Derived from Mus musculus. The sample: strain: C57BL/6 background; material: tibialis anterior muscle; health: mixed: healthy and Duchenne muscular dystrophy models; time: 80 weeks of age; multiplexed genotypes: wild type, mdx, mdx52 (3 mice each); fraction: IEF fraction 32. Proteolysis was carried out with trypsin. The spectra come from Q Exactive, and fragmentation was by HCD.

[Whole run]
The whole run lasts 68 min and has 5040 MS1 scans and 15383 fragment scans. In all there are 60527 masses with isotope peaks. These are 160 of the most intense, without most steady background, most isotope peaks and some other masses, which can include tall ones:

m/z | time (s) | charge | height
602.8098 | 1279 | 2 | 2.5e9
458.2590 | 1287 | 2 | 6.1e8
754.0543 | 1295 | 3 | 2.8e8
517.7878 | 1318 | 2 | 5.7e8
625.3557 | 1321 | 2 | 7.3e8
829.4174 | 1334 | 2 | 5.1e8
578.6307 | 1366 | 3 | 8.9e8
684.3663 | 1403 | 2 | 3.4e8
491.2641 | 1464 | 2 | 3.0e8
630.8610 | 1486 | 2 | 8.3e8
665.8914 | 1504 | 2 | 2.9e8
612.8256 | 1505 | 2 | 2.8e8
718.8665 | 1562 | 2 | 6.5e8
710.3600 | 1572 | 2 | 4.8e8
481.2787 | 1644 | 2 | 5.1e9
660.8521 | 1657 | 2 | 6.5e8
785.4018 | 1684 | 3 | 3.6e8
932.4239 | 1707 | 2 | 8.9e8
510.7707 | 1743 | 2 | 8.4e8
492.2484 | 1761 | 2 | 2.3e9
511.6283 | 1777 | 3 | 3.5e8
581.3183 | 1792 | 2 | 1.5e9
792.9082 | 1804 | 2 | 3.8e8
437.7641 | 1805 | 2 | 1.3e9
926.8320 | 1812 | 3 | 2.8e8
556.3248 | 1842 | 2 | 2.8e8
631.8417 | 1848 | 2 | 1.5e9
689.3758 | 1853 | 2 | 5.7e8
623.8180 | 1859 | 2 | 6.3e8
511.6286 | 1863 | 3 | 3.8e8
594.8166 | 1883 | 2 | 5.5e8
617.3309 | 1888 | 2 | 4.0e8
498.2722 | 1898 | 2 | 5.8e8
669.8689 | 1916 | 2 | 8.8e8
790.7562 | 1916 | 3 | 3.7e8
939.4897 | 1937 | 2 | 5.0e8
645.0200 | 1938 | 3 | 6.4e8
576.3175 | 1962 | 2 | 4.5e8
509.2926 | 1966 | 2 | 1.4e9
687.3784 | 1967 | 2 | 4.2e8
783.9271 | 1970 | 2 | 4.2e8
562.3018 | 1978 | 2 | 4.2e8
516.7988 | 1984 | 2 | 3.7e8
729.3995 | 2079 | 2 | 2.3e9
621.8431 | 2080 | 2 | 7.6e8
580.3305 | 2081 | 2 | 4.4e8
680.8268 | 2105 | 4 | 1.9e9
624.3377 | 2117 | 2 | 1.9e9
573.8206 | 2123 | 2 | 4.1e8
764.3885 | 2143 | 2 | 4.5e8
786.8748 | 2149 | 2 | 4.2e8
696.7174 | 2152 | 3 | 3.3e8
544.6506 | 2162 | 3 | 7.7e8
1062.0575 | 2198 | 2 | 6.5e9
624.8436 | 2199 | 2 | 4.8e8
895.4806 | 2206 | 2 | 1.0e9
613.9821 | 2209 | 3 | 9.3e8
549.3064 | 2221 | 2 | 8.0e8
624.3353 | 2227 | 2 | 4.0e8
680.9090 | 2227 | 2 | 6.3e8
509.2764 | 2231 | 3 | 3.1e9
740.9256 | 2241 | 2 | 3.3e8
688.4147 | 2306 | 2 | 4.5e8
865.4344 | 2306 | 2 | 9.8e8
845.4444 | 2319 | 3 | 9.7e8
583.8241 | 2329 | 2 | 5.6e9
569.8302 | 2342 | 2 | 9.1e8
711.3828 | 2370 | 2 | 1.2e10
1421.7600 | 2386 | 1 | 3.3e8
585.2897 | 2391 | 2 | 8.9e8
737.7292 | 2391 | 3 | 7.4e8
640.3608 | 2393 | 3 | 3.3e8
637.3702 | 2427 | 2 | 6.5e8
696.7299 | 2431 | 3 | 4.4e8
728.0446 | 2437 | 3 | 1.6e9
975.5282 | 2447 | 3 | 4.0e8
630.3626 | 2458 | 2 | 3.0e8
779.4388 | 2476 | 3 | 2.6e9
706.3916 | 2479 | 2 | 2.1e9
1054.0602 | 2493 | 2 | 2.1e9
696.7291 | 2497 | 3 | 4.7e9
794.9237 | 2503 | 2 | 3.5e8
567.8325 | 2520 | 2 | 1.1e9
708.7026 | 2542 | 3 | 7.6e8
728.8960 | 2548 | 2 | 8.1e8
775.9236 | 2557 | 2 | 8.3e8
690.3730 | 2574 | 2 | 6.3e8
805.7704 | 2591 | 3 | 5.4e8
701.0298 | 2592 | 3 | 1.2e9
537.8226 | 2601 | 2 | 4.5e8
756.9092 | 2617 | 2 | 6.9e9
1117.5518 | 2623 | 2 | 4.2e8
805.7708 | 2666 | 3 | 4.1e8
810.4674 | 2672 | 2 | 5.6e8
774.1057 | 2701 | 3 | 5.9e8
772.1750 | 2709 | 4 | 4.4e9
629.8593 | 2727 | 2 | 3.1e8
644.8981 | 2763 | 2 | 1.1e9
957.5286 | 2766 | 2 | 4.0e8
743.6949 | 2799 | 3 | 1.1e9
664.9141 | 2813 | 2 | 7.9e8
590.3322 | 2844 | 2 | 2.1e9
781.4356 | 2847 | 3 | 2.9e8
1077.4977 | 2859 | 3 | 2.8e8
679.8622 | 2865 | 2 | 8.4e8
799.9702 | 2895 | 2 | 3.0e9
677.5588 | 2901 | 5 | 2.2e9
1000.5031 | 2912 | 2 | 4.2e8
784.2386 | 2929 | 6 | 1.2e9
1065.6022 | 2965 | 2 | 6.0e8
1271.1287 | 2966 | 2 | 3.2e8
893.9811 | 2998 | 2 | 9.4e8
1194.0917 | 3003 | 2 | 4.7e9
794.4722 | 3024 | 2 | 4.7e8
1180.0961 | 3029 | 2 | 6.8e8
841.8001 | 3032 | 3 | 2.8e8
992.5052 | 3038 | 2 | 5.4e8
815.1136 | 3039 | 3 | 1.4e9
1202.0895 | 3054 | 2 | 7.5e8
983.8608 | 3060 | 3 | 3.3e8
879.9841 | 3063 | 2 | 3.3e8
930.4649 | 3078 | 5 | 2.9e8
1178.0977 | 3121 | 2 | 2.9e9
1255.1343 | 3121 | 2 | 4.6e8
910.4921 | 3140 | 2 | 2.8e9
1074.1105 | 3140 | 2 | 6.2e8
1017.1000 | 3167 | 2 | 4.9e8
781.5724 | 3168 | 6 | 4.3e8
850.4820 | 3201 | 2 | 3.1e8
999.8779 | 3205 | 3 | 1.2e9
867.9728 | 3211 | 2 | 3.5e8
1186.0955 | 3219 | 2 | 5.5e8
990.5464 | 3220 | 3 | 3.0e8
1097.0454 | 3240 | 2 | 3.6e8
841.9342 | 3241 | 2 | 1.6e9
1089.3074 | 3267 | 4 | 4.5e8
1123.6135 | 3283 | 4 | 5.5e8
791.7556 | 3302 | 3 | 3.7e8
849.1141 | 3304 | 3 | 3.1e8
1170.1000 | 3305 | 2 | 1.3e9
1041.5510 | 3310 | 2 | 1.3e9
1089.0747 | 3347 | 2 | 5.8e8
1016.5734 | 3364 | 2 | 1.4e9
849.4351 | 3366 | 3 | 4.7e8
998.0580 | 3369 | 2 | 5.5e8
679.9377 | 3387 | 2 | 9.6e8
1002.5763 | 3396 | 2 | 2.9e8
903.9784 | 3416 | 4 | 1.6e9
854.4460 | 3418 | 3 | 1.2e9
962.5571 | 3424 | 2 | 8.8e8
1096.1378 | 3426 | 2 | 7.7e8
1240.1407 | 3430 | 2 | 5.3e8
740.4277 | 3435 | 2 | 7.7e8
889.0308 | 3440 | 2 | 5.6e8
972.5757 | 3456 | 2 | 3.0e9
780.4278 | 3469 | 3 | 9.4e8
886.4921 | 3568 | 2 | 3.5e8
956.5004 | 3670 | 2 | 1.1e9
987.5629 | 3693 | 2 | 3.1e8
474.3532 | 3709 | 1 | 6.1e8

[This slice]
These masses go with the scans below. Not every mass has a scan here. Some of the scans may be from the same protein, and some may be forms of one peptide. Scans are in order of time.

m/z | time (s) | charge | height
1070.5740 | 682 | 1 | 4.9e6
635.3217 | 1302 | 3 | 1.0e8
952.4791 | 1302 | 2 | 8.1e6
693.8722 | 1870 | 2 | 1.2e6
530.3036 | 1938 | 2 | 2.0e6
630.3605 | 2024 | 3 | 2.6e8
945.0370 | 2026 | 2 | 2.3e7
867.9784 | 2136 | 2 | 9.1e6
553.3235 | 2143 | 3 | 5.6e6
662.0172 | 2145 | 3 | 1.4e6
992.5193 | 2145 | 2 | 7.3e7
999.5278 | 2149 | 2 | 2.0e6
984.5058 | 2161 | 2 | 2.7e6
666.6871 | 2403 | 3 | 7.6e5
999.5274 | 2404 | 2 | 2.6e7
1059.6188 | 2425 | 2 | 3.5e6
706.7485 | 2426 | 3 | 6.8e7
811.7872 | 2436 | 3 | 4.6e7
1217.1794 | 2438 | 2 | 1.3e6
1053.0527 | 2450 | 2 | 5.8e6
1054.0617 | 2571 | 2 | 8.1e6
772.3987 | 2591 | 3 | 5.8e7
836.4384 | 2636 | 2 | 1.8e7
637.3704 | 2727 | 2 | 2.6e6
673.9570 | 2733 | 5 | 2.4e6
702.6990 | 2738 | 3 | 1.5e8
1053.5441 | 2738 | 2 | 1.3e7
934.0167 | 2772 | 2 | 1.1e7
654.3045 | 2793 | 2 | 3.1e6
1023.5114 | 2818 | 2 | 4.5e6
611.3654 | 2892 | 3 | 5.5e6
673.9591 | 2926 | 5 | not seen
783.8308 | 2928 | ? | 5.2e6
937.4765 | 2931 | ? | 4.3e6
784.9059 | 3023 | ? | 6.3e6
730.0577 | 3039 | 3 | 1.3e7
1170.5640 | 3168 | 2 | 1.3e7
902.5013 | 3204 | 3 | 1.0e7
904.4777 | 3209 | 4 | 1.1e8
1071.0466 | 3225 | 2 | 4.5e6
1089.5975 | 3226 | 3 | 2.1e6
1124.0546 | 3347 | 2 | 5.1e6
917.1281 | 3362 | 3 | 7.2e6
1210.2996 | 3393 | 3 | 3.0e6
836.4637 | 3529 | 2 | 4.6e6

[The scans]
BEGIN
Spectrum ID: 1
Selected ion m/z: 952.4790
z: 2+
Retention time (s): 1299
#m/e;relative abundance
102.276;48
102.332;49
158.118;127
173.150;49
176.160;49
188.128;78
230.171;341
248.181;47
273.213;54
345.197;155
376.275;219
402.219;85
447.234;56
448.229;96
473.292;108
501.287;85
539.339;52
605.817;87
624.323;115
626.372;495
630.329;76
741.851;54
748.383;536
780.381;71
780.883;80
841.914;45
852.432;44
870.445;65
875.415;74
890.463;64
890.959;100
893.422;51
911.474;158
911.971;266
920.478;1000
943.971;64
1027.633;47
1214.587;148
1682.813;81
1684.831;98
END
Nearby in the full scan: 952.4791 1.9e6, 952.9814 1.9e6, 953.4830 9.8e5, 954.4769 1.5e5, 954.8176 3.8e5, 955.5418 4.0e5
Interpreted peaks:
376.275,y1
539.339,y2
626.372,y3
870.445,y5
780.381,y11^2
345.197,b1
402.219,b2
501.287,b3
630.329,b4
852.432,y5-18
748.383,y11-64^2
1214.587,b9-64
473.292,a3
920.478,prec-64^2
943.971,prec-17^2
230.171,whole tag
780.883,y11^2 13C
Match: (tmt)-DGVEM(ox)TREDSYK(tmt)
Est. probability: 99%
Protein: Myosin-binding protein C, fast-type (Mybpc2, Q5XKE0)

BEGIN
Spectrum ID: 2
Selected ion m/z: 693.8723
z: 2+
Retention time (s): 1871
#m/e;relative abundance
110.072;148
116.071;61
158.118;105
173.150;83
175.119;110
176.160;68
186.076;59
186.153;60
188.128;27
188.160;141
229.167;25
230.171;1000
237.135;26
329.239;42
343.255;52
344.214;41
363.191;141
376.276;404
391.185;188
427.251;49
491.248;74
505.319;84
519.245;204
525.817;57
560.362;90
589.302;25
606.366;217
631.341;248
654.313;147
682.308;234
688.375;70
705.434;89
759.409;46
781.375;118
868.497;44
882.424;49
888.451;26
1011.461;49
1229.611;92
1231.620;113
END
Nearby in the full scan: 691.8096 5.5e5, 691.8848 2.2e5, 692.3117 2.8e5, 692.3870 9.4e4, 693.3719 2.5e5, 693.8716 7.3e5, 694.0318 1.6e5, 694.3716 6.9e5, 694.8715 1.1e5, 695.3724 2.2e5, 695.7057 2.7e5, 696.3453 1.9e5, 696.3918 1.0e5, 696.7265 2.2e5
Interpreted peaks:
376.276,y1
505.319,y2
606.366,y3
705.434,y4
868.497,y5
519.245,b2
682.308,b3
781.375,b4
882.424,b5
1011.461,b6
344.214,y4-18^2
491.248,a2
654.313,a3
230.171,whole tag
Match: (tmt)-C(cam)Q(deam)YVTEK(tmt)
Est. probability: 99%
Protein: Fructose-bisphosphate aldolase A (Aldoa, P05064) (or a close relative)

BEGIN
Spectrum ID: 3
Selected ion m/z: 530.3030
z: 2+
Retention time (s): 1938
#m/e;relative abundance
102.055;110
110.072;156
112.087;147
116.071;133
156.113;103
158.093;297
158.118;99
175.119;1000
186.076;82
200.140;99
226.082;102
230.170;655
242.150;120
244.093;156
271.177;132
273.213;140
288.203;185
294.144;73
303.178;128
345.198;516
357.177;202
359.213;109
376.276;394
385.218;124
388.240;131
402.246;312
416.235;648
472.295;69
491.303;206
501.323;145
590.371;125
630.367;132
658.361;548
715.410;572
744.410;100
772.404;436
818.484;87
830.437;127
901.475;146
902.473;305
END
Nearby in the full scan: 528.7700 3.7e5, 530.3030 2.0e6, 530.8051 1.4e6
Interpreted peaks:
175.119,y1
288.203,y2
402.246,y3
715.410,y6
345.198,b1
416.235,b2
658.361,b4
772.404,b5
158.093,y1-17
271.177,y2-17
385.218,y3-17
388.240,a2
501.323,a3
630.367,a4
744.410,a5
226.082,internal-EN-18
244.093,internal-EN
357.177,internal-LEN
102.055,E immonium
112.087,R-17 immonium
230.170,whole tag
Match: (tmt)-DALENLR
Est. probability: 50%
Also possible: (tmt)-DALENIR [50%]
Mass alone cannot separate the I and L versions.
Protein: B-cell lymphoma/leukemia 10 (Bcl10, Q9Z0H7) (or a close relative)

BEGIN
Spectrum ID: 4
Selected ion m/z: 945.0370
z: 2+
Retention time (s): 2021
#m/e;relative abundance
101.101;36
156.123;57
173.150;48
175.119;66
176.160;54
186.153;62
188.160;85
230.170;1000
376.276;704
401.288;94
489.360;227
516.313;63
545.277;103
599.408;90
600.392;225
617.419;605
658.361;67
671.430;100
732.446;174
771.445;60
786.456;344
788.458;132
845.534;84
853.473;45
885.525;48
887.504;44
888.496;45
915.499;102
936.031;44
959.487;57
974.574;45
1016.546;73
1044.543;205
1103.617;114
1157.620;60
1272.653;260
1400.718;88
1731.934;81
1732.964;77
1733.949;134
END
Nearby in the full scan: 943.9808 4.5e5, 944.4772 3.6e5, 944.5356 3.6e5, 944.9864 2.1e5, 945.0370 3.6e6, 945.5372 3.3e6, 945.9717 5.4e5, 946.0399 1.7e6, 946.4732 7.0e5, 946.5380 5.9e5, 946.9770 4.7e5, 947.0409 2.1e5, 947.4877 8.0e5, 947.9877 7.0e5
Interpreted peaks:
376.276,y1
489.360,y2
617.419,y3
732.446,y4
845.534,y5
974.574,y6
1103.617,y7
788.458,y9^2
888.496,y11^2
671.430,b4
786.456,b5
915.499,b6
1044.543,b7
1157.620,b8
1272.653,b9
1400.718,b10
599.408,y3-18
600.392,y3-17
887.504,a6
1016.546,a7
936.031,prec-18^2
230.170,whole tag
Match: IAEK(tmt)DEEIDQLK(tmt)
Est. probability: 99%
Protein: Myosin-4 (Myh4, Q5SX39) (or a close relative)

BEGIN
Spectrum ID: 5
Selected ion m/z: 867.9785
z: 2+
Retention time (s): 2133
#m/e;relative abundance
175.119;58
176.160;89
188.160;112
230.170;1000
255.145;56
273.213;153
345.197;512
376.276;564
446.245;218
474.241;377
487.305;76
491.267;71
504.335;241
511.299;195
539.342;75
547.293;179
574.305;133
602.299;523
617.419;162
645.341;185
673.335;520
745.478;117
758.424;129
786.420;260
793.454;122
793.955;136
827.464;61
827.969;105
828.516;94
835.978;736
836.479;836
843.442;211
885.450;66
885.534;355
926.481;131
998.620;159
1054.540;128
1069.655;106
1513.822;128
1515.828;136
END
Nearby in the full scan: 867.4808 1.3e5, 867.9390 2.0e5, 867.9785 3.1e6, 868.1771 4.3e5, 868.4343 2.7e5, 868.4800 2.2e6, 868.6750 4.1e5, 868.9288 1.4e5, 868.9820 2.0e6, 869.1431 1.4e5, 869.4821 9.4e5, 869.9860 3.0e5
Interpreted peaks:
376.276,y1
504.335,y2
617.419,y3
745.478,y4
345.197,b1
474.241,b2
602.299,b3
673.335,b4
786.420,b5
843.442,b6
487.305,y2-17
828.516,y5-64
885.534,y6-64
998.620,y7-64
1069.655,y8-64
926.481,b7-64
1054.540,b8-64
446.245,a2
574.305,a3
645.341,a4
758.424,a5
835.978,prec-64^2
230.170,whole tag
836.479,prec-64^2 13C
Match: (tmt)-DEQALGM(ox)QLQK(tmt)
Est. probability: 99%
Protein: Myosin-4 (Myh4, Q5SX39) (or a close relative)

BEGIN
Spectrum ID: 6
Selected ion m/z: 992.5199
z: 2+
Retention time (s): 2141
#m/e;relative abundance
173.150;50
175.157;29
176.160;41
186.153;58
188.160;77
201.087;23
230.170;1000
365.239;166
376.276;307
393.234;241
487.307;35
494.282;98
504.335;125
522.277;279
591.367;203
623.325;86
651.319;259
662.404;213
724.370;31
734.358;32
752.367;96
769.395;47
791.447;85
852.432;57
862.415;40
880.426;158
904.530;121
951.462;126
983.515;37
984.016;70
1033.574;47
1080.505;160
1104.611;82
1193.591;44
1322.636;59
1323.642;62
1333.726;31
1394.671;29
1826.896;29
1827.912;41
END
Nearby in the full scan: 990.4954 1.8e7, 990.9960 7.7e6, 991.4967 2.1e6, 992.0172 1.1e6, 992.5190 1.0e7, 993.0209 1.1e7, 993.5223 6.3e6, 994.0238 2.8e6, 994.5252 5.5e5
Interpreted peaks:
376.276,y1
504.335,y2
591.367,y3
662.404,y4
791.447,y5
904.530,y6
1033.574,y7
1104.611,y8
1333.726,y10
393.234,b1
522.277,b2
651.319,b3
752.367,b4
880.426,b5
951.462,b6
1080.505,b7
1193.591,b8
1322.636,b9
487.307,y2-17
734.358,b4-18
862.415,b5-18
365.239,a1
494.282,a2
623.325,a3
724.370,a4
852.432,a5
983.515,prec-18^2
201.087,internal-AE
230.170,whole tag
984.016,prec-18^2 13C
1323.642,b9 13C
Match: (tmt)-YEETQAELEASQK(tmt)
Est. probability: 99%
Protein: Myosin-4 (Myh4, Q5SX39)

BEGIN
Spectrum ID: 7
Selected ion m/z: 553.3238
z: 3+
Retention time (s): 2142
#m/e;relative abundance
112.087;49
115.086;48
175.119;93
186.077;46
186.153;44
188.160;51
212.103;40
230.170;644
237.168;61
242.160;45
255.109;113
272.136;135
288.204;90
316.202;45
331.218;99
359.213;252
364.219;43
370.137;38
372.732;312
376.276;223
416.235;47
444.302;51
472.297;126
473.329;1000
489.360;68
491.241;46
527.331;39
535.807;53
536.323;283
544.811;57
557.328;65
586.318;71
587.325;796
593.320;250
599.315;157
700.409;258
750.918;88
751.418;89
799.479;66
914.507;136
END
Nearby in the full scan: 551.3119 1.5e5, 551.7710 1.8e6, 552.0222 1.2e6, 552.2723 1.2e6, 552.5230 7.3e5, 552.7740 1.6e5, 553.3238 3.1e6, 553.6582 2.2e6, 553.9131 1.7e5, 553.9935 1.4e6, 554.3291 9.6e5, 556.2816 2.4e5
Interpreted peaks:
376.276,y1
473.329,y2
237.168,y2^2
372.732,y4^2
536.323,y7^2
359.213,b1
472.297,b2
587.325,b3
700.409,b4
799.479,b5
914.507,b6
535.807,b7^2
593.320,b8^2
364.219,y4-17^2
331.218,a1
444.302,a2
272.136,internal-N(deam)R
112.087,R-17 immonium
230.170,whole tag
Match: (tmt)-EIDLVN(deam)RDPK(tmt)
Est. probability: 99%
Protein: Caveolin-1 (Cav1, P49817) (or a close relative)

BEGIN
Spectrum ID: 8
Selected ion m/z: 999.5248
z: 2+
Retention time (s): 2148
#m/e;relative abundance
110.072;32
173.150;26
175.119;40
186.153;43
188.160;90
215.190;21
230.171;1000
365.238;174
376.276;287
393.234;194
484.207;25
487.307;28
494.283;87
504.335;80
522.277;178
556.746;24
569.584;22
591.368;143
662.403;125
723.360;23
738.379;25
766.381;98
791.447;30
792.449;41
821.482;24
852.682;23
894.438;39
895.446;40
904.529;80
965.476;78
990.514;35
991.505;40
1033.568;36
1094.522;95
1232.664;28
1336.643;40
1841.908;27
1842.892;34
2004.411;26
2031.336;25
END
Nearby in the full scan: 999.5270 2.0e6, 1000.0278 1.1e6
Relative to scan 6, this peptide measures about 14.01 Da heavier. Shared peaks include scan 6's b2, y1, y2, y3, y4, y5, y6 and y7. Shifted by that mass: that scan's b4 to 766.381, b5 to 894.438, b6 to 965.476, b7 to 1094.522, b9 to 1336.643.
Interpreted peaks:
376.276,y1
504.335,y2
591.368,y3
662.403,y4
791.447,y5
904.529,y6
1033.568,y7
1232.664,y9
393.234,b1
522.277,b2
766.381,b4
894.438,b5
965.476,b6
1094.522,b7
1336.643,b9
487.307,y2-17
365.238,a1
494.283,a2
990.514,prec-18^2
230.171,whole tag
895.446,b5 13C
Match: (tmt)-YEE(me)TQAELEASQK(tmt)
Est. probability: 85%
Protein: Myosin-4 (Myh4, Q5SX39)

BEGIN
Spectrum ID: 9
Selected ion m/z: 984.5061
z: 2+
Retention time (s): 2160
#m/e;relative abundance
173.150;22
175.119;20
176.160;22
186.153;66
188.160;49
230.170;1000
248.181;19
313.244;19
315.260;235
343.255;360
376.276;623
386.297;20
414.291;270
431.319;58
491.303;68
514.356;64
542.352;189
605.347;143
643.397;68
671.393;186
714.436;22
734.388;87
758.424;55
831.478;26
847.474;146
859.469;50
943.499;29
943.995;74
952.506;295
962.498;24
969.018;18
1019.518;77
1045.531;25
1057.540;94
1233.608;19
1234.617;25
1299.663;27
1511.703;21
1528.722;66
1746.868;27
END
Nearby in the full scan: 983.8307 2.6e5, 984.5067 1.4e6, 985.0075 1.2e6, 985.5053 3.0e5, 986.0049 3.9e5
Interpreted peaks:
376.276,y1
491.303,y2
605.347,y3
734.388,y4
847.474,y5
962.498,y6
343.255,b1
414.291,b2
542.352,b3
671.393,b4
758.424,b5
859.469,b6
1234.617,b9
1045.531,y7-64
1057.540,b8-64
1299.663,b10-64
315.260,a1
386.297,a2
514.356,a3
643.397,a4
831.478,a6
952.506,prec-64^2
230.170,whole tag
Match: (tmt)-LAQESTM(ox)DIENDK(tmt)
Est. probability: 99%
Protein: Myosin-4 (Myh4, Q5SX39) (or a close relative)

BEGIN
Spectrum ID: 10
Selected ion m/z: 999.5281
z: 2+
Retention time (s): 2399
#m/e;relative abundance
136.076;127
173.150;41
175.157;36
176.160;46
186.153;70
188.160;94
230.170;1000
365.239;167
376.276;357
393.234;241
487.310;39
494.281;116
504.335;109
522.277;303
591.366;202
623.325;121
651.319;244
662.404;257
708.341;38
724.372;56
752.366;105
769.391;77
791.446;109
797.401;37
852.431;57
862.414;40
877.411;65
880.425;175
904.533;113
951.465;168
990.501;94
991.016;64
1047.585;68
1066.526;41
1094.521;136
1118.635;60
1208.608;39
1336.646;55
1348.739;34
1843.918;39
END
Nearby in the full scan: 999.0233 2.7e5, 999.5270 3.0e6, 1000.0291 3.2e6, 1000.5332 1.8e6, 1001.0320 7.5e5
Same precursor as scan 8, but 4 min later. A modification may sit on another residue here, which would move the fragments between the two sites. Shared peaks include that scan's b7, b9, y1, y2, y3, y4, y5 and y6.
Interpreted peaks:
376.276,y1
504.335,y2
591.366,y3
662.404,y4
791.446,y5
904.533,y6
1047.585,y7
1118.635,y8
393.234,b1
522.277,b2
651.319,b3
752.366,b4
880.425,b5
951.465,b6
1094.521,b7
1336.646,b9
487.310,y2-17
862.414,b5-18
365.239,a1
494.281,a2
623.325,a3
724.372,a4
852.431,a5
1066.526,a7
991.016,prec-17^2
136.076,Y immonium
230.170,whole tag
Match: (tmt)-YEETQAE(me)LEASQK(tmt)
Est. probability: 90%
Protein: Myosin-4 (Myh4, Q5SX39)

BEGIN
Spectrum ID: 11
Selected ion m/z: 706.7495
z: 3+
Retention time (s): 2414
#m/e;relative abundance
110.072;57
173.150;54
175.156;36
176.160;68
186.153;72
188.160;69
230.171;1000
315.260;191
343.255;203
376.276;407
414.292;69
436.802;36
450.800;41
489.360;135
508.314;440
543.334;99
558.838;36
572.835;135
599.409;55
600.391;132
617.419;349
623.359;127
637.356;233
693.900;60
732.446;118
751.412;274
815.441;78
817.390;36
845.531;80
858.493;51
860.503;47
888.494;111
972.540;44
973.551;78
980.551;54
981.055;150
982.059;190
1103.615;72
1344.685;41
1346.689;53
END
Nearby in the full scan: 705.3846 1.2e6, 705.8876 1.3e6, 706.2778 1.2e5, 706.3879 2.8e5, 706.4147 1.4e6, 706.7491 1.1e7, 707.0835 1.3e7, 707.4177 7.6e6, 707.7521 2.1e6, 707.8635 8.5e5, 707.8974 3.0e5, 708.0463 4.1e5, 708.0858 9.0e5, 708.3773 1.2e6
Compared with scan 4, the neutral mass is about 229.17 Da heavier. Shared peaks include that scan's y1, y2, y3, y4, y5, y7 and y11^2.
Interpreted peaks:
376.276,y1
489.360,y2
617.419,y3
732.446,y4
845.531,y5
1103.615,y7
888.494,y11^2
343.255,b1
414.292,b2
543.334,b3
450.800,b4^2
508.314,b5^2
572.835,b6^2
637.356,b7^2
693.900,b8^2
751.412,b9^2
815.441,b10^2
599.409,y3-18
600.391,y3-17
315.260,a1
230.171,whole tag
Match: (tmt)-IAEK(tmt)DEEIDQLK(tmt)
Est. probability: 99%
Protein: Myosin-4 (Myh4, Q5SX39) (or a close relative)

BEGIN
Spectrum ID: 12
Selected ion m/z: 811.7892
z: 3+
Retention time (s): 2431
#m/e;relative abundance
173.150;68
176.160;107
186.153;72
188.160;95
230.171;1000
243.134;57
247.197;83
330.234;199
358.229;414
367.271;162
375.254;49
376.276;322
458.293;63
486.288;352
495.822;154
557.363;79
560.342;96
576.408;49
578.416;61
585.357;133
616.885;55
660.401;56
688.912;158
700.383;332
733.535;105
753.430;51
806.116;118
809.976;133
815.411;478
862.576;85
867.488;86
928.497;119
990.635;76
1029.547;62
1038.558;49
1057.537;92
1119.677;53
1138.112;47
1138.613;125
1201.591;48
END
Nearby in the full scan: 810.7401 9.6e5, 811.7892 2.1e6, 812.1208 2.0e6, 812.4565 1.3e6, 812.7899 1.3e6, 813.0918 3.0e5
Interpreted peaks:
376.276,y1
733.535,y2
367.271,y2^2
862.576,y3
990.635,y4
495.822,y4^2
1119.677,y5
560.342,y5^2
616.885,y6^2
660.401,y7^2
688.912,y8^2
753.430,y9^2
809.976,y10^2
867.488,y11^2
1038.558,y14^2
358.229,b1
486.288,b2
585.357,b3
700.383,b4
815.411,b5
928.497,b6
1057.537,b7
1201.591,b9
1029.547,b14^2
330.234,a1
458.293,a2
557.363,a3
806.116,prec-17^3
243.134,internal-LE
230.171,whole tag
Match: (tmt)-QQVDDLEGSLEQEK(tmt)K(tmt)
Est. probability: 99%
Protein: Myosin-4 (Myh4, Q5SX39) (or a close relative)

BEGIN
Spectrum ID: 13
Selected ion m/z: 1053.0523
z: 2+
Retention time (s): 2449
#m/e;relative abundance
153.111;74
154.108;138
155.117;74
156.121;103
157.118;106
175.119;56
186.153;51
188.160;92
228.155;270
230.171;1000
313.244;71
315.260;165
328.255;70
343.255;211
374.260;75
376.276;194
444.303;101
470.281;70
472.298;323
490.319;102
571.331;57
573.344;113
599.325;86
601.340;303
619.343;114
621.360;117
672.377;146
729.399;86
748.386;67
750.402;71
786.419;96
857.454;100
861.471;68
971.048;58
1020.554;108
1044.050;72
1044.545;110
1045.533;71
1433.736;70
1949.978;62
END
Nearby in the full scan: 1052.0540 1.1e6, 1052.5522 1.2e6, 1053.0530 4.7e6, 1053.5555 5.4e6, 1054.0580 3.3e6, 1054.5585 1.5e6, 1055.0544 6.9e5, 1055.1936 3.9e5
Interpreted peaks:
376.276,y1
490.319,y2
748.386,y4
861.471,y5
1433.736,y12
343.255,b1
472.298,b2
601.340,b3
672.377,b4
729.399,b5
786.419,b6
857.454,b7
1045.533,b9
619.343,y3-18
315.260,a1
444.303,a2
573.344,a3
1044.050,prec-18^2
1044.545,prec-17^2
230.171,whole tag
Match: (tmt)-LEEAGGATSAQIE(-h2o)M(ox)NK(tmt)
Est. probability: 85%
Protein: Myosin-4 (Myh4, Q5SX39) (or a close relative)

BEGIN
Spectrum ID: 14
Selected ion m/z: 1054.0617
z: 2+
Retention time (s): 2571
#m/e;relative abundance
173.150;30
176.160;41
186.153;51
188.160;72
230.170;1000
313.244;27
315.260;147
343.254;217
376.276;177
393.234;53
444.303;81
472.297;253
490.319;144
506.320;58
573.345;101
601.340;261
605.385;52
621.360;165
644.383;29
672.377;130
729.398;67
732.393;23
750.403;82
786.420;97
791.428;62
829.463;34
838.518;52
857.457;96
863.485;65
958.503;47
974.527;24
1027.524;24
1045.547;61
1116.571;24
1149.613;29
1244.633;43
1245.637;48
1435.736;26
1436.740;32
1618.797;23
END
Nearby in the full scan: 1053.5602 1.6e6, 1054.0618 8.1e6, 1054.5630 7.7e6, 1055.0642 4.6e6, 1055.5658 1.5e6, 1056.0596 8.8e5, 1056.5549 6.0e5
Against scan 13, this peptide measures about 2.02 Da heavier. The peaks in common include that scan's b3, b4, b5, b6, b7, b9, y1 and y2. Shifted by that mass: that scan's y4 to 750.403, y5 to 863.485, y12 to 1435.736.
Interpreted peaks:
376.276,y1
490.319,y2
621.360,y3
750.403,y4
863.485,y5
1149.613,y8
1435.736,y12
343.254,b1
472.297,b2
601.340,b3
672.377,b4
729.398,b5
786.420,b6
857.457,b7
958.503,b8
1045.547,b9
1116.571,b10
1244.633,b11
732.393,y4-18
974.527,y6-17
1618.797,y14-17
1027.524,b9-18
315.260,a1
444.303,a2
573.345,a3
644.383,a4
829.463,a7
230.170,whole tag
1245.637,b11 13C
1436.740,y12 13C
Match: (tmt)-LEEAGGATSAQIEMNK(tmt)
Est. probability: 99%
Protein: Myosin-4 (Myh4, Q5SX39) (or a close relative)

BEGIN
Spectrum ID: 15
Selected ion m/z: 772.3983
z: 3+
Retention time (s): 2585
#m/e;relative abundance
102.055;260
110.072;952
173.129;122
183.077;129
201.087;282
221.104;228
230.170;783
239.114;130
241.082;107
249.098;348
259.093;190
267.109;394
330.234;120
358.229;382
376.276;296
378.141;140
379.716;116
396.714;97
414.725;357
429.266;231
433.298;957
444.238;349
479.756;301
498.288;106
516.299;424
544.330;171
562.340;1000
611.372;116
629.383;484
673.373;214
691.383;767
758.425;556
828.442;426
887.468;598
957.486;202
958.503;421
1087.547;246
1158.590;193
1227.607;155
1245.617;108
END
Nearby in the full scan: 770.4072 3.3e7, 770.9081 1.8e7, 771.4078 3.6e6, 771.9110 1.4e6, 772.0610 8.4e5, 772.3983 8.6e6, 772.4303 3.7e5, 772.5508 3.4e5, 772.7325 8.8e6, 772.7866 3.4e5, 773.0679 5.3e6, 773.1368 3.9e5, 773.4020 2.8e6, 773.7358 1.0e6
Interpreted peaks:
376.276,y1
433.298,y2
562.340,y3
691.383,y4
828.442,y5
414.725,y5^2
957.486,y6
358.229,b1
429.266,b2
516.299,b3
629.383,b4
758.425,b5
887.468,b6
958.503,b7
1087.547,b8
1158.590,b9
1245.617,b10
544.330,y3-18
673.373,y4-18
498.288,b3-18
611.372,b4-18
1227.607,b10-18
330.234,a1
183.077,internal-EA-18
201.087,internal-EA
239.114,internal-EH-28
241.082,internal-EE-18
249.098,internal-EH-18
259.093,internal-EE
267.109,internal-EH
102.055,E immonium
110.072,H immonium
230.170,whole tag
Match: (tmt)-QASLEEAEASLEHEEGK(tmt)
Est. probability: 99%
Protein: Myosin-4 (Myh4, Q5SX39)

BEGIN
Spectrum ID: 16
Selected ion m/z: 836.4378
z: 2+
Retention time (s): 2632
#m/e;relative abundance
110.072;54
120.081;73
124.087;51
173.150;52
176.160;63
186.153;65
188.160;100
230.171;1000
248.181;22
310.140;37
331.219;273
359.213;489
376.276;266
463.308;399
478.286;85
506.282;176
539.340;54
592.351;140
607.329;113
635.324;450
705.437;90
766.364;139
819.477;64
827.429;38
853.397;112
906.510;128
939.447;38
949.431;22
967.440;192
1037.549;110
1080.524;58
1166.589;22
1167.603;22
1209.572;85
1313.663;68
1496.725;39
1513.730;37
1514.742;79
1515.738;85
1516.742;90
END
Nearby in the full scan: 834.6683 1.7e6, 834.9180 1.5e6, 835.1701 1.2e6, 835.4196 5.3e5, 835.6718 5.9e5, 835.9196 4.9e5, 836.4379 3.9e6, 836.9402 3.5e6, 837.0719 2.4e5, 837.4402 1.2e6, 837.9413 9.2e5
Interpreted peaks:
376.276,y1
463.308,y2
592.351,y3
705.437,y4
819.477,y5
906.510,y6
1037.549,y7
1166.589,y8
1313.663,y9
359.213,b1
506.282,b2
635.324,b3
766.364,b4
853.397,b5
967.440,b6
1080.524,b7
1209.572,b8
949.431,b6-18
331.219,a1
478.286,a2
607.329,a3
939.447,a6
827.429,prec-18^2
120.081,F immonium
230.171,whole tag
Match: (tmt)-EFEMSNLQ(deam)SK(tmt)
Est. probability: 99%
Protein: Myosin-4 (Myh4, Q5SX39) (or a close relative)

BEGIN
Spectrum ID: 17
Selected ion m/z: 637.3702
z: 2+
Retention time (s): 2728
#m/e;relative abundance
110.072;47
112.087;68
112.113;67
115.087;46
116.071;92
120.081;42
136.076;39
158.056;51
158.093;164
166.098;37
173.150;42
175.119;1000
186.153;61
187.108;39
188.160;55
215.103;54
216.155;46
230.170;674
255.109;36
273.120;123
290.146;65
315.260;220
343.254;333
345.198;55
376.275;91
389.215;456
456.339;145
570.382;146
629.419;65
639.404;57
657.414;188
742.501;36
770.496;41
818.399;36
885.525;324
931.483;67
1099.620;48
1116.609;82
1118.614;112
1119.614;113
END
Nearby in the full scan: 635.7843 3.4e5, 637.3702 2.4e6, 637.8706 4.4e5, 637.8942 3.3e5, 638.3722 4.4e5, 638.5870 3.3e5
Interpreted peaks:
175.119,y1
290.146,y2
389.215,y3
818.399,y7
931.483,y8
343.254,b1
456.339,b2
570.382,b3
657.414,b4
770.496,b5
885.525,b6
1099.620,b8
158.093,y1-17
273.120,y2-17
639.404,b4-18
315.260,a1
629.419,a4
742.501,a5
187.108,internal-DV-28
215.103,internal-DV
112.087,R-17 immonium
230.170,whole tag
Match: (tmt)-LLNSIDVDR
Est. probability: 99%
Protein: a variant or close relative of Myosin-4 (Myh4, Q5SX39)

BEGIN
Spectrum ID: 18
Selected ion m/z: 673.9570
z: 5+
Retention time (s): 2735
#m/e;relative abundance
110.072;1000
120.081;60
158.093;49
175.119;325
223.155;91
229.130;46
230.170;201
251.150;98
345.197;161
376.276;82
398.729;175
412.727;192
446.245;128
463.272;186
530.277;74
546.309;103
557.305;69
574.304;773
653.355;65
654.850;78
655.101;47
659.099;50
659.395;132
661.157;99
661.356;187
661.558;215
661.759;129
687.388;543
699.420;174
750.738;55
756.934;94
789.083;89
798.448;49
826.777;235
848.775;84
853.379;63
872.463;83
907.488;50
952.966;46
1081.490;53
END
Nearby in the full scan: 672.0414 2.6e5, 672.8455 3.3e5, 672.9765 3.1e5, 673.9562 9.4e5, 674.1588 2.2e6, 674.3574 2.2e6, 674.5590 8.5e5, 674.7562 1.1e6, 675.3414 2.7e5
Interpreted peaks:
175.119,y1
345.197,b1
446.245,b2
574.304,b3
687.388,b4
412.727,b5^2
952.966,b15^2
158.093,y1-17
557.305,y5-64
798.448,y7-64
546.309,a3
659.395,a4
661.157,prec-64^5
223.155,internal-LH-28
251.150,internal-LH
110.072,H immonium
230.170,whole tag
661.356,prec-64^5 13C
661.558,prec-64^5 13C2
661.759,prec-64^5 13C3
Match: (tmt)-DTQLHLDDALRGQDD(-h2o)LK(tmt)EQLAM(ox)VER
Est. probability: 10%
Also possible: (tmt)-DTQLHLDDALRGQD(-h2o)DLK(tmt)EQLAM(ox)VER [10%]; (tmt)-DTQLHLDD(-h2o)ALRGQDDLK(tmt)EQLAM(ox)VER [10%]; (tmt)-DTQLHLD(-h2o)DALRGQDDLK(tmt)EQLAM(ox)VER [10%]
The peaks do not settle the modification site.
Protein: Myosin-4 (Myh4, Q5SX39), if the peptide is right

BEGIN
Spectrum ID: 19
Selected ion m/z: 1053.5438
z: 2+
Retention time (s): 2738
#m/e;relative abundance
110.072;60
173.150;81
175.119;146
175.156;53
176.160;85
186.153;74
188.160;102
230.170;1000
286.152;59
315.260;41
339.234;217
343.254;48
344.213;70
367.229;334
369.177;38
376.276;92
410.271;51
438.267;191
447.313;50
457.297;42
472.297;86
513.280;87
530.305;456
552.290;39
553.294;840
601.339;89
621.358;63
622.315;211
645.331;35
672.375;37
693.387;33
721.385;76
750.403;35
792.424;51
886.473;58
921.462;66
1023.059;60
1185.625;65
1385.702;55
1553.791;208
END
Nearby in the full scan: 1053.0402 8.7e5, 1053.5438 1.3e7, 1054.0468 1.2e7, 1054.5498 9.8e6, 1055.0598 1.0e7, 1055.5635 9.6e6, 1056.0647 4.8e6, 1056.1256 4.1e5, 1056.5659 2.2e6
Interpreted peaks:
175.119,y1
530.305,y4
645.331,y5
886.473,y7
1185.625,y10
1385.702,y12
1553.791,y14
367.229,b1
438.267,b2
553.294,b3
622.315,b4
721.385,b5
792.424,b6
921.462,b7
286.152,y2-17
513.280,y4-17
339.234,a1
410.271,a2
693.387,a5
369.177,internal-S(-h2o)VAE
110.072,H immonium
230.170,whole tag
Match: (tmt)-HADS(-h2o)VAELGEQIDNLQR
Est. probability: 90%
Protein: Myosin-4 (Myh4, Q5SX39) (or a close relative)

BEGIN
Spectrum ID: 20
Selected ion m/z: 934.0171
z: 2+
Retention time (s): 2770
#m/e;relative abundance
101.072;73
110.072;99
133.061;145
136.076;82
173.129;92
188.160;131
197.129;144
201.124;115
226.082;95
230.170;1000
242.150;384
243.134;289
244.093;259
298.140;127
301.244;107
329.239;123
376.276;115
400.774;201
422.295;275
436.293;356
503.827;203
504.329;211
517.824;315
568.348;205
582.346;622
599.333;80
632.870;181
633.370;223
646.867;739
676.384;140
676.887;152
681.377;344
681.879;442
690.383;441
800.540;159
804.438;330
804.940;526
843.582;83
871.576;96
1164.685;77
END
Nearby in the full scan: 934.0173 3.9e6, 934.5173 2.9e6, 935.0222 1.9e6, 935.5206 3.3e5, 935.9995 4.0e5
Interpreted peaks:
329.239,b1
800.540,b3
871.576,b4
582.346,b6^2
646.867,b7^2
690.383,b8^2
804.438,b10^2
242.150,y2-18
243.134,y2-17
681.377,b8-18^2
301.244,a1
843.582,a4
101.072,Q immonium
136.076,Y immonium
230.170,whole tag
681.879,b8-18^2 13C
804.940,b10^2 13C
Match: (tmt)-VK(tmt)NAYEESLDQL
Est. probability: 99%
Protein: Myosin-4 (Myh4, Q5SX39)

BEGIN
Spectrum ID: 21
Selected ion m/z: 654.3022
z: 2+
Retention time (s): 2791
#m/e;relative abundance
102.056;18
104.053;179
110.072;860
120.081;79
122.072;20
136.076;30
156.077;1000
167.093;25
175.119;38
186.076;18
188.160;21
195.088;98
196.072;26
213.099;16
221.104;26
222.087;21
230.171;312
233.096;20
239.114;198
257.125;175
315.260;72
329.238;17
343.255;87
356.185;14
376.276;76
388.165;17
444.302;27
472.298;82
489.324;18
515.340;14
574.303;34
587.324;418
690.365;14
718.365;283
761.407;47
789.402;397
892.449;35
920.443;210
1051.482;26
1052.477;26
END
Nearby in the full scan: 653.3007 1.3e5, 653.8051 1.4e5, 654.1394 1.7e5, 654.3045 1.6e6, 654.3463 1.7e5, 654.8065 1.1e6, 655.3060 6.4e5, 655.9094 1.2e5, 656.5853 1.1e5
Interpreted peaks:
156.077,y1
257.125,y2
388.165,y3
343.255,b1
472.298,b2
587.324,b3
718.365,b4
789.402,b5
920.443,b6
1051.482,b7
239.114,y2-18
315.260,a1
444.302,a2
690.365,a4
761.407,a5
892.449,a6
233.096,internal-MT
102.056,E immonium
104.053,M immonium
110.072,H immonium
230.171,whole tag
1052.477,b7 13C
Match: (tmt)-IEDMAMMTH
Est. probability: 50%
Also possible: (tmt)-LEDMAMMTH [50%]
Mass alone cannot separate the I and L versions.
Protein: Myosin-4 (Myh4, Q5SX39) (or a close relative)

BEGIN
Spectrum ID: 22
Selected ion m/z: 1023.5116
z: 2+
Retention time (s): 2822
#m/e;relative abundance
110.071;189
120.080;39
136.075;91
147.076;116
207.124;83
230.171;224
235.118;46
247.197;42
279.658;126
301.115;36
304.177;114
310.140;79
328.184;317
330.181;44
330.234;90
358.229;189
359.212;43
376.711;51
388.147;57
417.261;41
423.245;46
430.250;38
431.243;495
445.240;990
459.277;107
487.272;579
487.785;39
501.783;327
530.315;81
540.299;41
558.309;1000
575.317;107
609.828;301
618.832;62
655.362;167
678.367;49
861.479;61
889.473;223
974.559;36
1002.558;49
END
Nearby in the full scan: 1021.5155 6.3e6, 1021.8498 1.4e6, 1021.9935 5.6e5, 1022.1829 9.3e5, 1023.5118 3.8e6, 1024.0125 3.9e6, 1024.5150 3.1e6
Interpreted peaks:
147.076,y1
310.140,y2
358.229,b1
487.272,b2
558.309,b3
655.362,b4
889.473,b6
1002.558,b7
575.317,b8^2
618.832,b9^2
540.299,b3-18
609.828,b9-18^2
330.234,a1
459.277,a2
530.315,a3
861.479,a6
974.559,a7
207.124,internal-PH-28
235.118,internal-PH
301.115,internal-DNA
388.147,internal-SDNA
110.071,H immonium
120.080,F immonium
136.075,Y immonium
230.171,whole tag
Match: (tmt)-QEAPPHIFSISDNAYQ
Est. probability: 99%
Protein: Myosin-4 (Myh4, Q5SX39) (or a close relative)

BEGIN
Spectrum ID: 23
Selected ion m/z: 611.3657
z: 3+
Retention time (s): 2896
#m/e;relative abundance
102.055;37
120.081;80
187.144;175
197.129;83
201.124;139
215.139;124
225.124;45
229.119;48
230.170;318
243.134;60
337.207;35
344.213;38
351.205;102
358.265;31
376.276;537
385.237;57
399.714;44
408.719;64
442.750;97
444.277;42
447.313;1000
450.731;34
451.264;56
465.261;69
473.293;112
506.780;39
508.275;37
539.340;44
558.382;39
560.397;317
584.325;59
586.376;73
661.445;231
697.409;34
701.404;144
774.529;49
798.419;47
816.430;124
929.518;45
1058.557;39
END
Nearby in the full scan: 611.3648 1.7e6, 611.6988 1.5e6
Interpreted peaks:
376.276,y1
447.313,y2
560.397,y3
661.445,y4
774.529,y5
473.293,b2
586.376,b3
701.404,b4
351.205,b4^2
816.430,b5
408.719,b5^2
929.518,b6
465.261,b6^2
1058.557,b7
358.265,y1-18
798.419,b5-18
399.714,b5-18^2
558.382,a3
187.144,internal-LT-28
197.129,internal-LT-18
201.124,internal-DI-28
215.139,internal-LT
225.124,internal-LE-18
229.119,internal-DI
243.134,internal-LE
102.055,E immonium
230.170,whole tag
Match: K(tmt)DIDDLELTLAK(tmt)
Est. probability: 75%
Also possible: (tmt)-KDIDDLELTLAK(tmt) [25%]
The peaks do not settle the modification site.
Protein: Myosin-4 (Myh4, Q5SX39) (or a close relative)

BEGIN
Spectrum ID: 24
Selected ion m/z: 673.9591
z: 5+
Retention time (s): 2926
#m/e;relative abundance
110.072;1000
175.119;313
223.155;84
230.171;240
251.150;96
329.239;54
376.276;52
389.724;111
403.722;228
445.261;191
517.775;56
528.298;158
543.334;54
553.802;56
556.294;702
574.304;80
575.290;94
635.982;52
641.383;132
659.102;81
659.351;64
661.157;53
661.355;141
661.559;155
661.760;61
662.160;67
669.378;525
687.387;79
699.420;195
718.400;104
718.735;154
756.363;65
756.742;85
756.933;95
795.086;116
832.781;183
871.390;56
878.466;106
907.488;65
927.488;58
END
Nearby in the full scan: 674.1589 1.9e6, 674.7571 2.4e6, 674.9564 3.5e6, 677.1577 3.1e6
Interpreted peaks: nothing assigned
Match: no peptide assigned

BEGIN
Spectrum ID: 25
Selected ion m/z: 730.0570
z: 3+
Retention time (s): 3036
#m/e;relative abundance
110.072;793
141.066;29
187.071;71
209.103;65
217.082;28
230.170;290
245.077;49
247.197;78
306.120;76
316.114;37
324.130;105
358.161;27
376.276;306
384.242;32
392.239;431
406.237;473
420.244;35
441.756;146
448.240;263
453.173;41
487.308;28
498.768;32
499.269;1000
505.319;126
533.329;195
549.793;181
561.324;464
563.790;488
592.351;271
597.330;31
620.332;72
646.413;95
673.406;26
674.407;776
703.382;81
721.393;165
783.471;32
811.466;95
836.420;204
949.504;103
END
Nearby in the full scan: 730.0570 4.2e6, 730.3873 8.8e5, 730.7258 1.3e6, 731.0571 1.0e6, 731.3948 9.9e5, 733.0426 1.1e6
Interpreted peaks:
376.276,y1
505.319,y2
592.351,y3
721.393,y4
836.420,y5
949.504,y6
448.240,b1
561.324,b2
674.407,b3
811.466,b4
406.237,b4^2
441.756,b5^2
499.269,b6^2
563.790,b7^2
620.332,b8^2
487.308,y2-18
703.382,y4-18
420.244,a1
533.329,a2
646.413,a3
783.471,a4
187.071,internal-AD
209.103,internal-HA
217.082,internal-ES
245.077,internal-DE
316.114,internal-ADE
324.130,internal-HAD
358.161,internal-DEL
453.173,internal-HADE
110.072,H immonium
230.170,whole tag
Match: (tmt)-W(diox)IIHADELLDESEK(tmt)
Est. probability: 90%
Protein: Dystrophin (Dmd, P11531)

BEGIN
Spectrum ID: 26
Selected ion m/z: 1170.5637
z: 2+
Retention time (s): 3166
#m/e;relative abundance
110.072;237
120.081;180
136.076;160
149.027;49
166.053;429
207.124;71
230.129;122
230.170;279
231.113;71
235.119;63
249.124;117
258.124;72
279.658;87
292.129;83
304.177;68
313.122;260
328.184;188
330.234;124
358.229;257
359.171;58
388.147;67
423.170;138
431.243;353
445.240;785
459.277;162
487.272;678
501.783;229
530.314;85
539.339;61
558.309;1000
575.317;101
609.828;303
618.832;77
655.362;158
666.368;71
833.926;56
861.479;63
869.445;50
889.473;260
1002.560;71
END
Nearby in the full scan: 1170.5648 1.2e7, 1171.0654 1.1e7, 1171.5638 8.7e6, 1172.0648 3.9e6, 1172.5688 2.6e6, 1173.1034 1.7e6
Against scan 22, the neutral mass is about 294.10 Da heavier. Shared peaks include that scan's b1, b2, b3, b4, b6, b7 and b9^2.
Interpreted peaks:
166.053,y1
313.122,y2
358.229,b1
487.272,b2
558.309,b3
655.362,b4
889.473,b6
1002.560,b7
618.832,b9^2
249.124,y2-64
423.170,y3-18
609.828,b9-18^2
666.368,b10-18^2
330.234,a1
459.277,a2
530.314,a3
861.479,a6
207.124,internal-PH-28
235.119,internal-PH
292.129,internal-YQ
388.147,internal-SDNA
110.072,H immonium
120.081,F immonium
136.076,Y immonium
230.170,whole tag
Match: (tmt)-QEAPPHIFSISDNAYQFM(ox)
Est. probability: 99%
Protein: Myosin-4 (Myh4, Q5SX39) (or a close relative)

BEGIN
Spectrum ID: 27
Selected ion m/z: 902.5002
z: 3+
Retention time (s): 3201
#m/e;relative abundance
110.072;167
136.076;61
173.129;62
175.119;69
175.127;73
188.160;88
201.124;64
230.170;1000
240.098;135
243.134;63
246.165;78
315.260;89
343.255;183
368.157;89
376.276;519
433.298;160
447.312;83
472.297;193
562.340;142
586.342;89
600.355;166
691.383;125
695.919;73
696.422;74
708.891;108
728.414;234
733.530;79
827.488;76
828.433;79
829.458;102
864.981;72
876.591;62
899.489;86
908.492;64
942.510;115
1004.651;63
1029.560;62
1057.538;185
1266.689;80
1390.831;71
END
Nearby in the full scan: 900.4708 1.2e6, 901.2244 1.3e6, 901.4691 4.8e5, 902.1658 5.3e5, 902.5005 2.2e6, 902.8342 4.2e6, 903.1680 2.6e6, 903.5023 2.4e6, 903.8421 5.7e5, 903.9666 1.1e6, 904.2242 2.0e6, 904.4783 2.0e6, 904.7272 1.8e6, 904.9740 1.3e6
Interpreted peaks: nothing assigned
Match: none found

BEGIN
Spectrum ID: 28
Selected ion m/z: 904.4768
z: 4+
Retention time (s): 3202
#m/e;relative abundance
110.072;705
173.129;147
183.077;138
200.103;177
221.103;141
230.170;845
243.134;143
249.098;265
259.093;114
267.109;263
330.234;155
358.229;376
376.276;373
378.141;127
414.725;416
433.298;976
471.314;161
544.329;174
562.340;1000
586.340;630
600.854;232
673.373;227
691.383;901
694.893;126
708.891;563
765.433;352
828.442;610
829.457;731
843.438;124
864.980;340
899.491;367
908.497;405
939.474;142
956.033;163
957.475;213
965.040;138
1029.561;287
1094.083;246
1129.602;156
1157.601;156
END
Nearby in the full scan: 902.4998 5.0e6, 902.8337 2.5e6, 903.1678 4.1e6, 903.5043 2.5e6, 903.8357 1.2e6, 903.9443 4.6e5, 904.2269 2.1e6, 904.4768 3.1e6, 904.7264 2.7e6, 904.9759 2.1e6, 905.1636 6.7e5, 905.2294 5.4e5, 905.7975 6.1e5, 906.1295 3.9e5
Against scan 15, the neutral mass is about 1299.71 Da heavier. Shared peaks include that scan's b1, y1, y2, y3, y4, y5 and y5^2.
Interpreted peaks:
376.276,y1
433.298,y2
562.340,y3
691.383,y4
828.442,y5
414.725,y5^2
1157.601,y8
358.229,b1
471.314,b2
586.340,b3
843.438,b5
600.854,b6^2
708.891,b8^2
765.433,b9^2
829.457,b10^2
864.980,b11^2
908.497,b12^2
965.040,b13^2
1029.561,b14^2
1094.083,b15^2
1129.602,b16^2
544.329,y3-18
673.373,y4-18
939.474,y6-18
899.491,b12-18^2
956.033,b13-18^2
330.234,a1
200.103,internal-QA
243.134,internal-EL
249.098,internal-EH-18
259.093,internal-EE
267.109,internal-EH
110.072,H immonium
230.170,whole tag
Match: (tmt)-QIDQEK(tmt)SELQASLEEAEASLEHEEGK(tmt)
Est. probability: 99%
Protein: Myosin-4 (Myh4, Q5SX39)

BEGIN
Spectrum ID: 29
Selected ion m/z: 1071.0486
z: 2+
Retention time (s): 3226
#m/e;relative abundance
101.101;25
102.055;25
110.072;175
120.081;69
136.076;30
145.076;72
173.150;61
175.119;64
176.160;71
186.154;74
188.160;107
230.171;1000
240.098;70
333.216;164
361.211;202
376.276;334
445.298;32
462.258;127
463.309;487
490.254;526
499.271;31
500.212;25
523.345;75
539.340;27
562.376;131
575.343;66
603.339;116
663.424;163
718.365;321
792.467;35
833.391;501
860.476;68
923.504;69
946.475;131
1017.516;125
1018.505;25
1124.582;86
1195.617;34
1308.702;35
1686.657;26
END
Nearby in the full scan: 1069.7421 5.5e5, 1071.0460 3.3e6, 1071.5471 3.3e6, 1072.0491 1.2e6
Interpreted peaks:
376.276,y1
463.309,y2
562.376,y3
663.424,y4
792.467,y5
923.504,y6
1124.582,y8
1195.617,y9
1308.702,y10
361.211,b1
490.254,b2
603.339,b3
718.365,b4
833.391,b5
946.475,b6
1017.516,b7
445.298,y2-18
333.216,a1
462.258,a2
575.343,a3
102.055,E immonium
230.171,whole tag
Match: (tmt)-MEIDDLASNMETVSK(tmt)
Est. probability: 99%
Protein: Myosin-4 (Myh4, Q5SX39)

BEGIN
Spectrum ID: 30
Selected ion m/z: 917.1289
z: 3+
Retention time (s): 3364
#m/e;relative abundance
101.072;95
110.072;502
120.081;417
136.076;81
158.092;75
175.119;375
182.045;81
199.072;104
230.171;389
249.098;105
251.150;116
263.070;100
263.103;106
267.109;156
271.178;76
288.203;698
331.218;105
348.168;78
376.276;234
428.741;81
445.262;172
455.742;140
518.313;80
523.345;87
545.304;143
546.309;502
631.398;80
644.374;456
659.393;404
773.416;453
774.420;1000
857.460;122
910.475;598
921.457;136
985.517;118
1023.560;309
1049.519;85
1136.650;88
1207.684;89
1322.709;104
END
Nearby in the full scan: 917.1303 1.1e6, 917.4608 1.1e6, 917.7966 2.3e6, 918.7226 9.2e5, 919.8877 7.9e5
Interpreted peaks:
175.119,y1
288.203,y2
545.304,y4
644.374,y5
773.416,y6
910.475,y7
455.742,y7^2
1023.560,y8
1136.650,y9
1207.684,y10
1322.709,y11
331.218,b1
445.262,b2
546.309,b3
659.393,b4
774.420,b5
921.457,b6
1049.519,b7
158.092,y1-17
271.178,y2-17
857.460,b6-64
985.517,b7-64
518.313,a3
631.398,a4
249.098,internal-HE-18
251.150,internal-LH
263.070,internal-DM(ox)
263.103,internal-FD
267.109,internal-HE
101.072,Q immonium
110.072,H immonium
120.081,F immonium
230.171,whole tag
Match: (tmt)-TNTLDM(ox)QSSGFDALLHEVQEIR
Est. probability: 99%
Protein: Transmembrane and coiled-coil domains protein 1 (Tmcc1, Q69ZZ6)

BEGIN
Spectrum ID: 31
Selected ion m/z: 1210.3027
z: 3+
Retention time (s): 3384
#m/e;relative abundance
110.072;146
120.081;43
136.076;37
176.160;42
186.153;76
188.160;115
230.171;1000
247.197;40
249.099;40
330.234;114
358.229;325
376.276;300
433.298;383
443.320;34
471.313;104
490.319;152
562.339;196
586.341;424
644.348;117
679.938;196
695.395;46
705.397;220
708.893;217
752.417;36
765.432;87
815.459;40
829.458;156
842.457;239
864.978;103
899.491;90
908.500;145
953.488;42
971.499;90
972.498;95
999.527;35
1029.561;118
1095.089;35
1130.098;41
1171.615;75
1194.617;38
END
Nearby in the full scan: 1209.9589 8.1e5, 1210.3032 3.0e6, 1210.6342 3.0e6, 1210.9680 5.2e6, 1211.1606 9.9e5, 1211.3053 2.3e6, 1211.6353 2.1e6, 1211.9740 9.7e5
Against scan 28, the neutral mass is about 14.01 Da heavier. Recurring here: that scan's b9^2, b10^2, b11^2, b12^2, b14^2, y1, y2 and y3. Moved by the same mass: scan 28's y4 to 705.397, y5 to 842.457, y8 to 1171.615.
Interpreted peaks:
376.276,y1
433.298,y2
562.339,y3
705.397,y4
842.457,y5
971.499,y6
1171.615,y8
358.229,b1
471.313,b2
586.341,b3
708.893,b8^2
765.432,b9^2
829.458,b10^2
864.978,b11^2
908.500,b12^2
1029.561,b14^2
953.488,y6-18
899.491,b12-18^2
330.234,a1
443.320,a2
110.072,H immonium
230.171,whole tag
972.498,y6 13C
Match: (tmt)-QIDQEK(tmt)SELQASLEEAEASLEHE(me)EGK(tmt)
Est. probability: 90%
Protein: Myosin-4 (Myh4, Q5SX39)

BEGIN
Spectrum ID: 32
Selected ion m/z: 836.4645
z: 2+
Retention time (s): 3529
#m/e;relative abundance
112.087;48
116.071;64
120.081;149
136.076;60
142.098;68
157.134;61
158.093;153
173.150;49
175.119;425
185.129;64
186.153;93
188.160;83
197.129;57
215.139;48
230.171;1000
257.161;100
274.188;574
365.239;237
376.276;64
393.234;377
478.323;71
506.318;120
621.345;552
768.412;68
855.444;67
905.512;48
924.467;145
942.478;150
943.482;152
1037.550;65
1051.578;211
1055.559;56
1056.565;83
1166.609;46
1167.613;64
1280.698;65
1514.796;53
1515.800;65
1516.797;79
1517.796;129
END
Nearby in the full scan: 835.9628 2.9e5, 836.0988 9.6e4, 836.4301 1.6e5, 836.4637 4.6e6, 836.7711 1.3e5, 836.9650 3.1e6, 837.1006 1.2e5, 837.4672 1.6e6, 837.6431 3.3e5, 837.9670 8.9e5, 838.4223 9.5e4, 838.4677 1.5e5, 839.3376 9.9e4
Interpreted peaks:
175.119,y1
274.188,y2
1051.578,y9
1166.609,y10
393.234,b1
506.318,b2
621.345,b3
768.412,b4
855.444,b5
942.478,b6
1055.559,b7
158.093,y1-17
257.161,y2-17
924.467,b6-18
1037.550,b7-18
365.239,a1
478.323,a2
197.129,internal-IT-18
215.139,internal-IT
112.087,R-17 immonium
120.081,F immonium
136.076,Y immonium
230.171,whole tag
943.482,b6 13C
1167.613,y10 13C
Match: (tmt)-YLDFSSIITEVR
Est. probability: 99%

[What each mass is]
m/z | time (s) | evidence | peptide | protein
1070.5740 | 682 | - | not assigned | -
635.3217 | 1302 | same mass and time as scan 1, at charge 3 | (tmt)-DGVEM(ox)TREDSYK(tmt) | Mybpc2
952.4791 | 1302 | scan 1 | (tmt)-DGVEM(ox)TREDSYK(tmt) | Mybpc2
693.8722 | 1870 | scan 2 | (tmt)-C(cam)Q(deam)YVTEK(tmt) | Aldoa (or a close relative)
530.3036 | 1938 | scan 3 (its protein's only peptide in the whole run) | (tmt)-DALENLR (I or L uncertain) | Bcl10 (or a close relative) (rests on one peptide)
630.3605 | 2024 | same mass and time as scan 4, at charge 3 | IAEK(tmt)DEEIDQLK(tmt) | Myh4 (or a close relative)
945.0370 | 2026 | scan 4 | IAEK(tmt)DEEIDQLK(tmt) | Myh4 (or a close relative)
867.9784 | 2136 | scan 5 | (tmt)-DEQALGM(ox)QLQK(tmt) | Myh4 (or a close relative)
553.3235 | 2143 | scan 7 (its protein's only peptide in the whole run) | (tmt)-EIDLVN(deam)RDPK(tmt) | Cav1 (or a close relative) (rests on one peptide)
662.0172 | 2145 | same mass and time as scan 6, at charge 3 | (tmt)-YEETQAELEASQK(tmt) | Myh4
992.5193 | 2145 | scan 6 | (tmt)-YEETQAELEASQK(tmt) | Myh4
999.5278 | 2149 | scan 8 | (tmt)-YEE(me)TQAELEASQK(tmt) | Myh4
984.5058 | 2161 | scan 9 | (tmt)-LAQESTM(ox)DIENDK(tmt) | Myh4 (or a close relative)
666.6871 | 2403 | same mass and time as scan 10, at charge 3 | (tmt)-YEETQAE(me)LEASQK(tmt) | Myh4
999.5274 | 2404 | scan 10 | (tmt)-YEETQAE(me)LEASQK(tmt) | Myh4
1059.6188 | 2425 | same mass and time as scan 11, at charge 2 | (tmt)-IAEK(tmt)DEEIDQLK(tmt) | Myh4 (or a close relative)
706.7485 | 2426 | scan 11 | (tmt)-IAEK(tmt)DEEIDQLK(tmt) | Myh4 (or a close relative)
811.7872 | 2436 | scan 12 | (tmt)-QQVDDLEGSLEQEK(tmt)K(tmt) | Myh4 (or a close relative)
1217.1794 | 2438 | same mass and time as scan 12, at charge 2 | (tmt)-QQVDDLEGSLEQEK(tmt)K(tmt) | Myh4 (or a close relative)
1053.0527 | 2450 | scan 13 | (tmt)-LEEAGGATSAQIE(-h2o)M(ox)NK(tmt) | Myh4 (or a close relative)
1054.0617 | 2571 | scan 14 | (tmt)-LEEAGGATSAQIEMNK(tmt) | Myh4 (or a close relative)
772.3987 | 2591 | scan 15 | (tmt)-QASLEEAEASLEHEEGK(tmt) | Myh4
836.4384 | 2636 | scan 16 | (tmt)-EFEMSNLQ(deam)SK(tmt) | Myh4 (or a close relative)
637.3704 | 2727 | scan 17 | (tmt)-LLNSIDVDR | a variant or close relative of Myh4
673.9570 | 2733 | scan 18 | (tmt)-DTQLHLDDALRGQDD(-h2o)LK(tmt)EQLAM(ox)VER (only a guess) | Myh4, if the peptide is right
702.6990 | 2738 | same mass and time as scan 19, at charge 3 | (tmt)-HADS(-h2o)VAELGEQIDNLQR | Myh4 (or a close relative)
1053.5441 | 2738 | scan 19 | (tmt)-HADS(-h2o)VAELGEQIDNLQR | Myh4 (or a close relative)
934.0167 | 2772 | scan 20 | (tmt)-VK(tmt)NAYEESLDQL | Myh4
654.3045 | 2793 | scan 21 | (tmt)-IEDMAMMTH (I or L uncertain) | Myh4 (or a close relative)
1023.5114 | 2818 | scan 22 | (tmt)-QEAPPHIFSISDNAYQ | Myh4 (or a close relative)
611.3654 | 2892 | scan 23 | K(tmt)DIDDLELTLAK(tmt) (site uncertain) | Myh4 (or a close relative)
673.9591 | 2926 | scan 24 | not assigned | -
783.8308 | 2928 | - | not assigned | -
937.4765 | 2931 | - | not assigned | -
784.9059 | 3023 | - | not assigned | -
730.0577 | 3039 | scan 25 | (tmt)-W(diox)IIHADELLDESEK(tmt) | Dmd
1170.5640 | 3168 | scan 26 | (tmt)-QEAPPHIFSISDNAYQFM(ox) | Myh4 (or a close relative)
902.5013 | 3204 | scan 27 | not assigned | -
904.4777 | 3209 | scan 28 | (tmt)-QIDQEK(tmt)SELQASLEEAEASLEHEEGK(tmt) | Myh4
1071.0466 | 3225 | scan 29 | (tmt)-MEIDDLASNMETVSK(tmt) | Myh4
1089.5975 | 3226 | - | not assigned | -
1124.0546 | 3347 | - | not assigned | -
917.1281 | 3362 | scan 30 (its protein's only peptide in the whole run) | (tmt)-TNTLDM(ox)QSSGFDALLHEVQEIR | Tmcc1 (rests on one peptide)
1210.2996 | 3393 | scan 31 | (tmt)-QIDQEK(tmt)SELQASLEEAEASLEHE(me)EGK(tmt) | Myh4
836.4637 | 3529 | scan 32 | (tmt)-YLDFSSIITEVR | -

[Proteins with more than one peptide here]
- Scans 4, 5, 6, 8, 9, 10, 11, 12, 13, 14, 15, 16, 17, 19, 20, 21, 22, 23, 26, 28, 29 and 31: 17 peptides of Myosin-4 (Myh4, Q5SX39) or of its close relatives. Scan 18 may belong here too.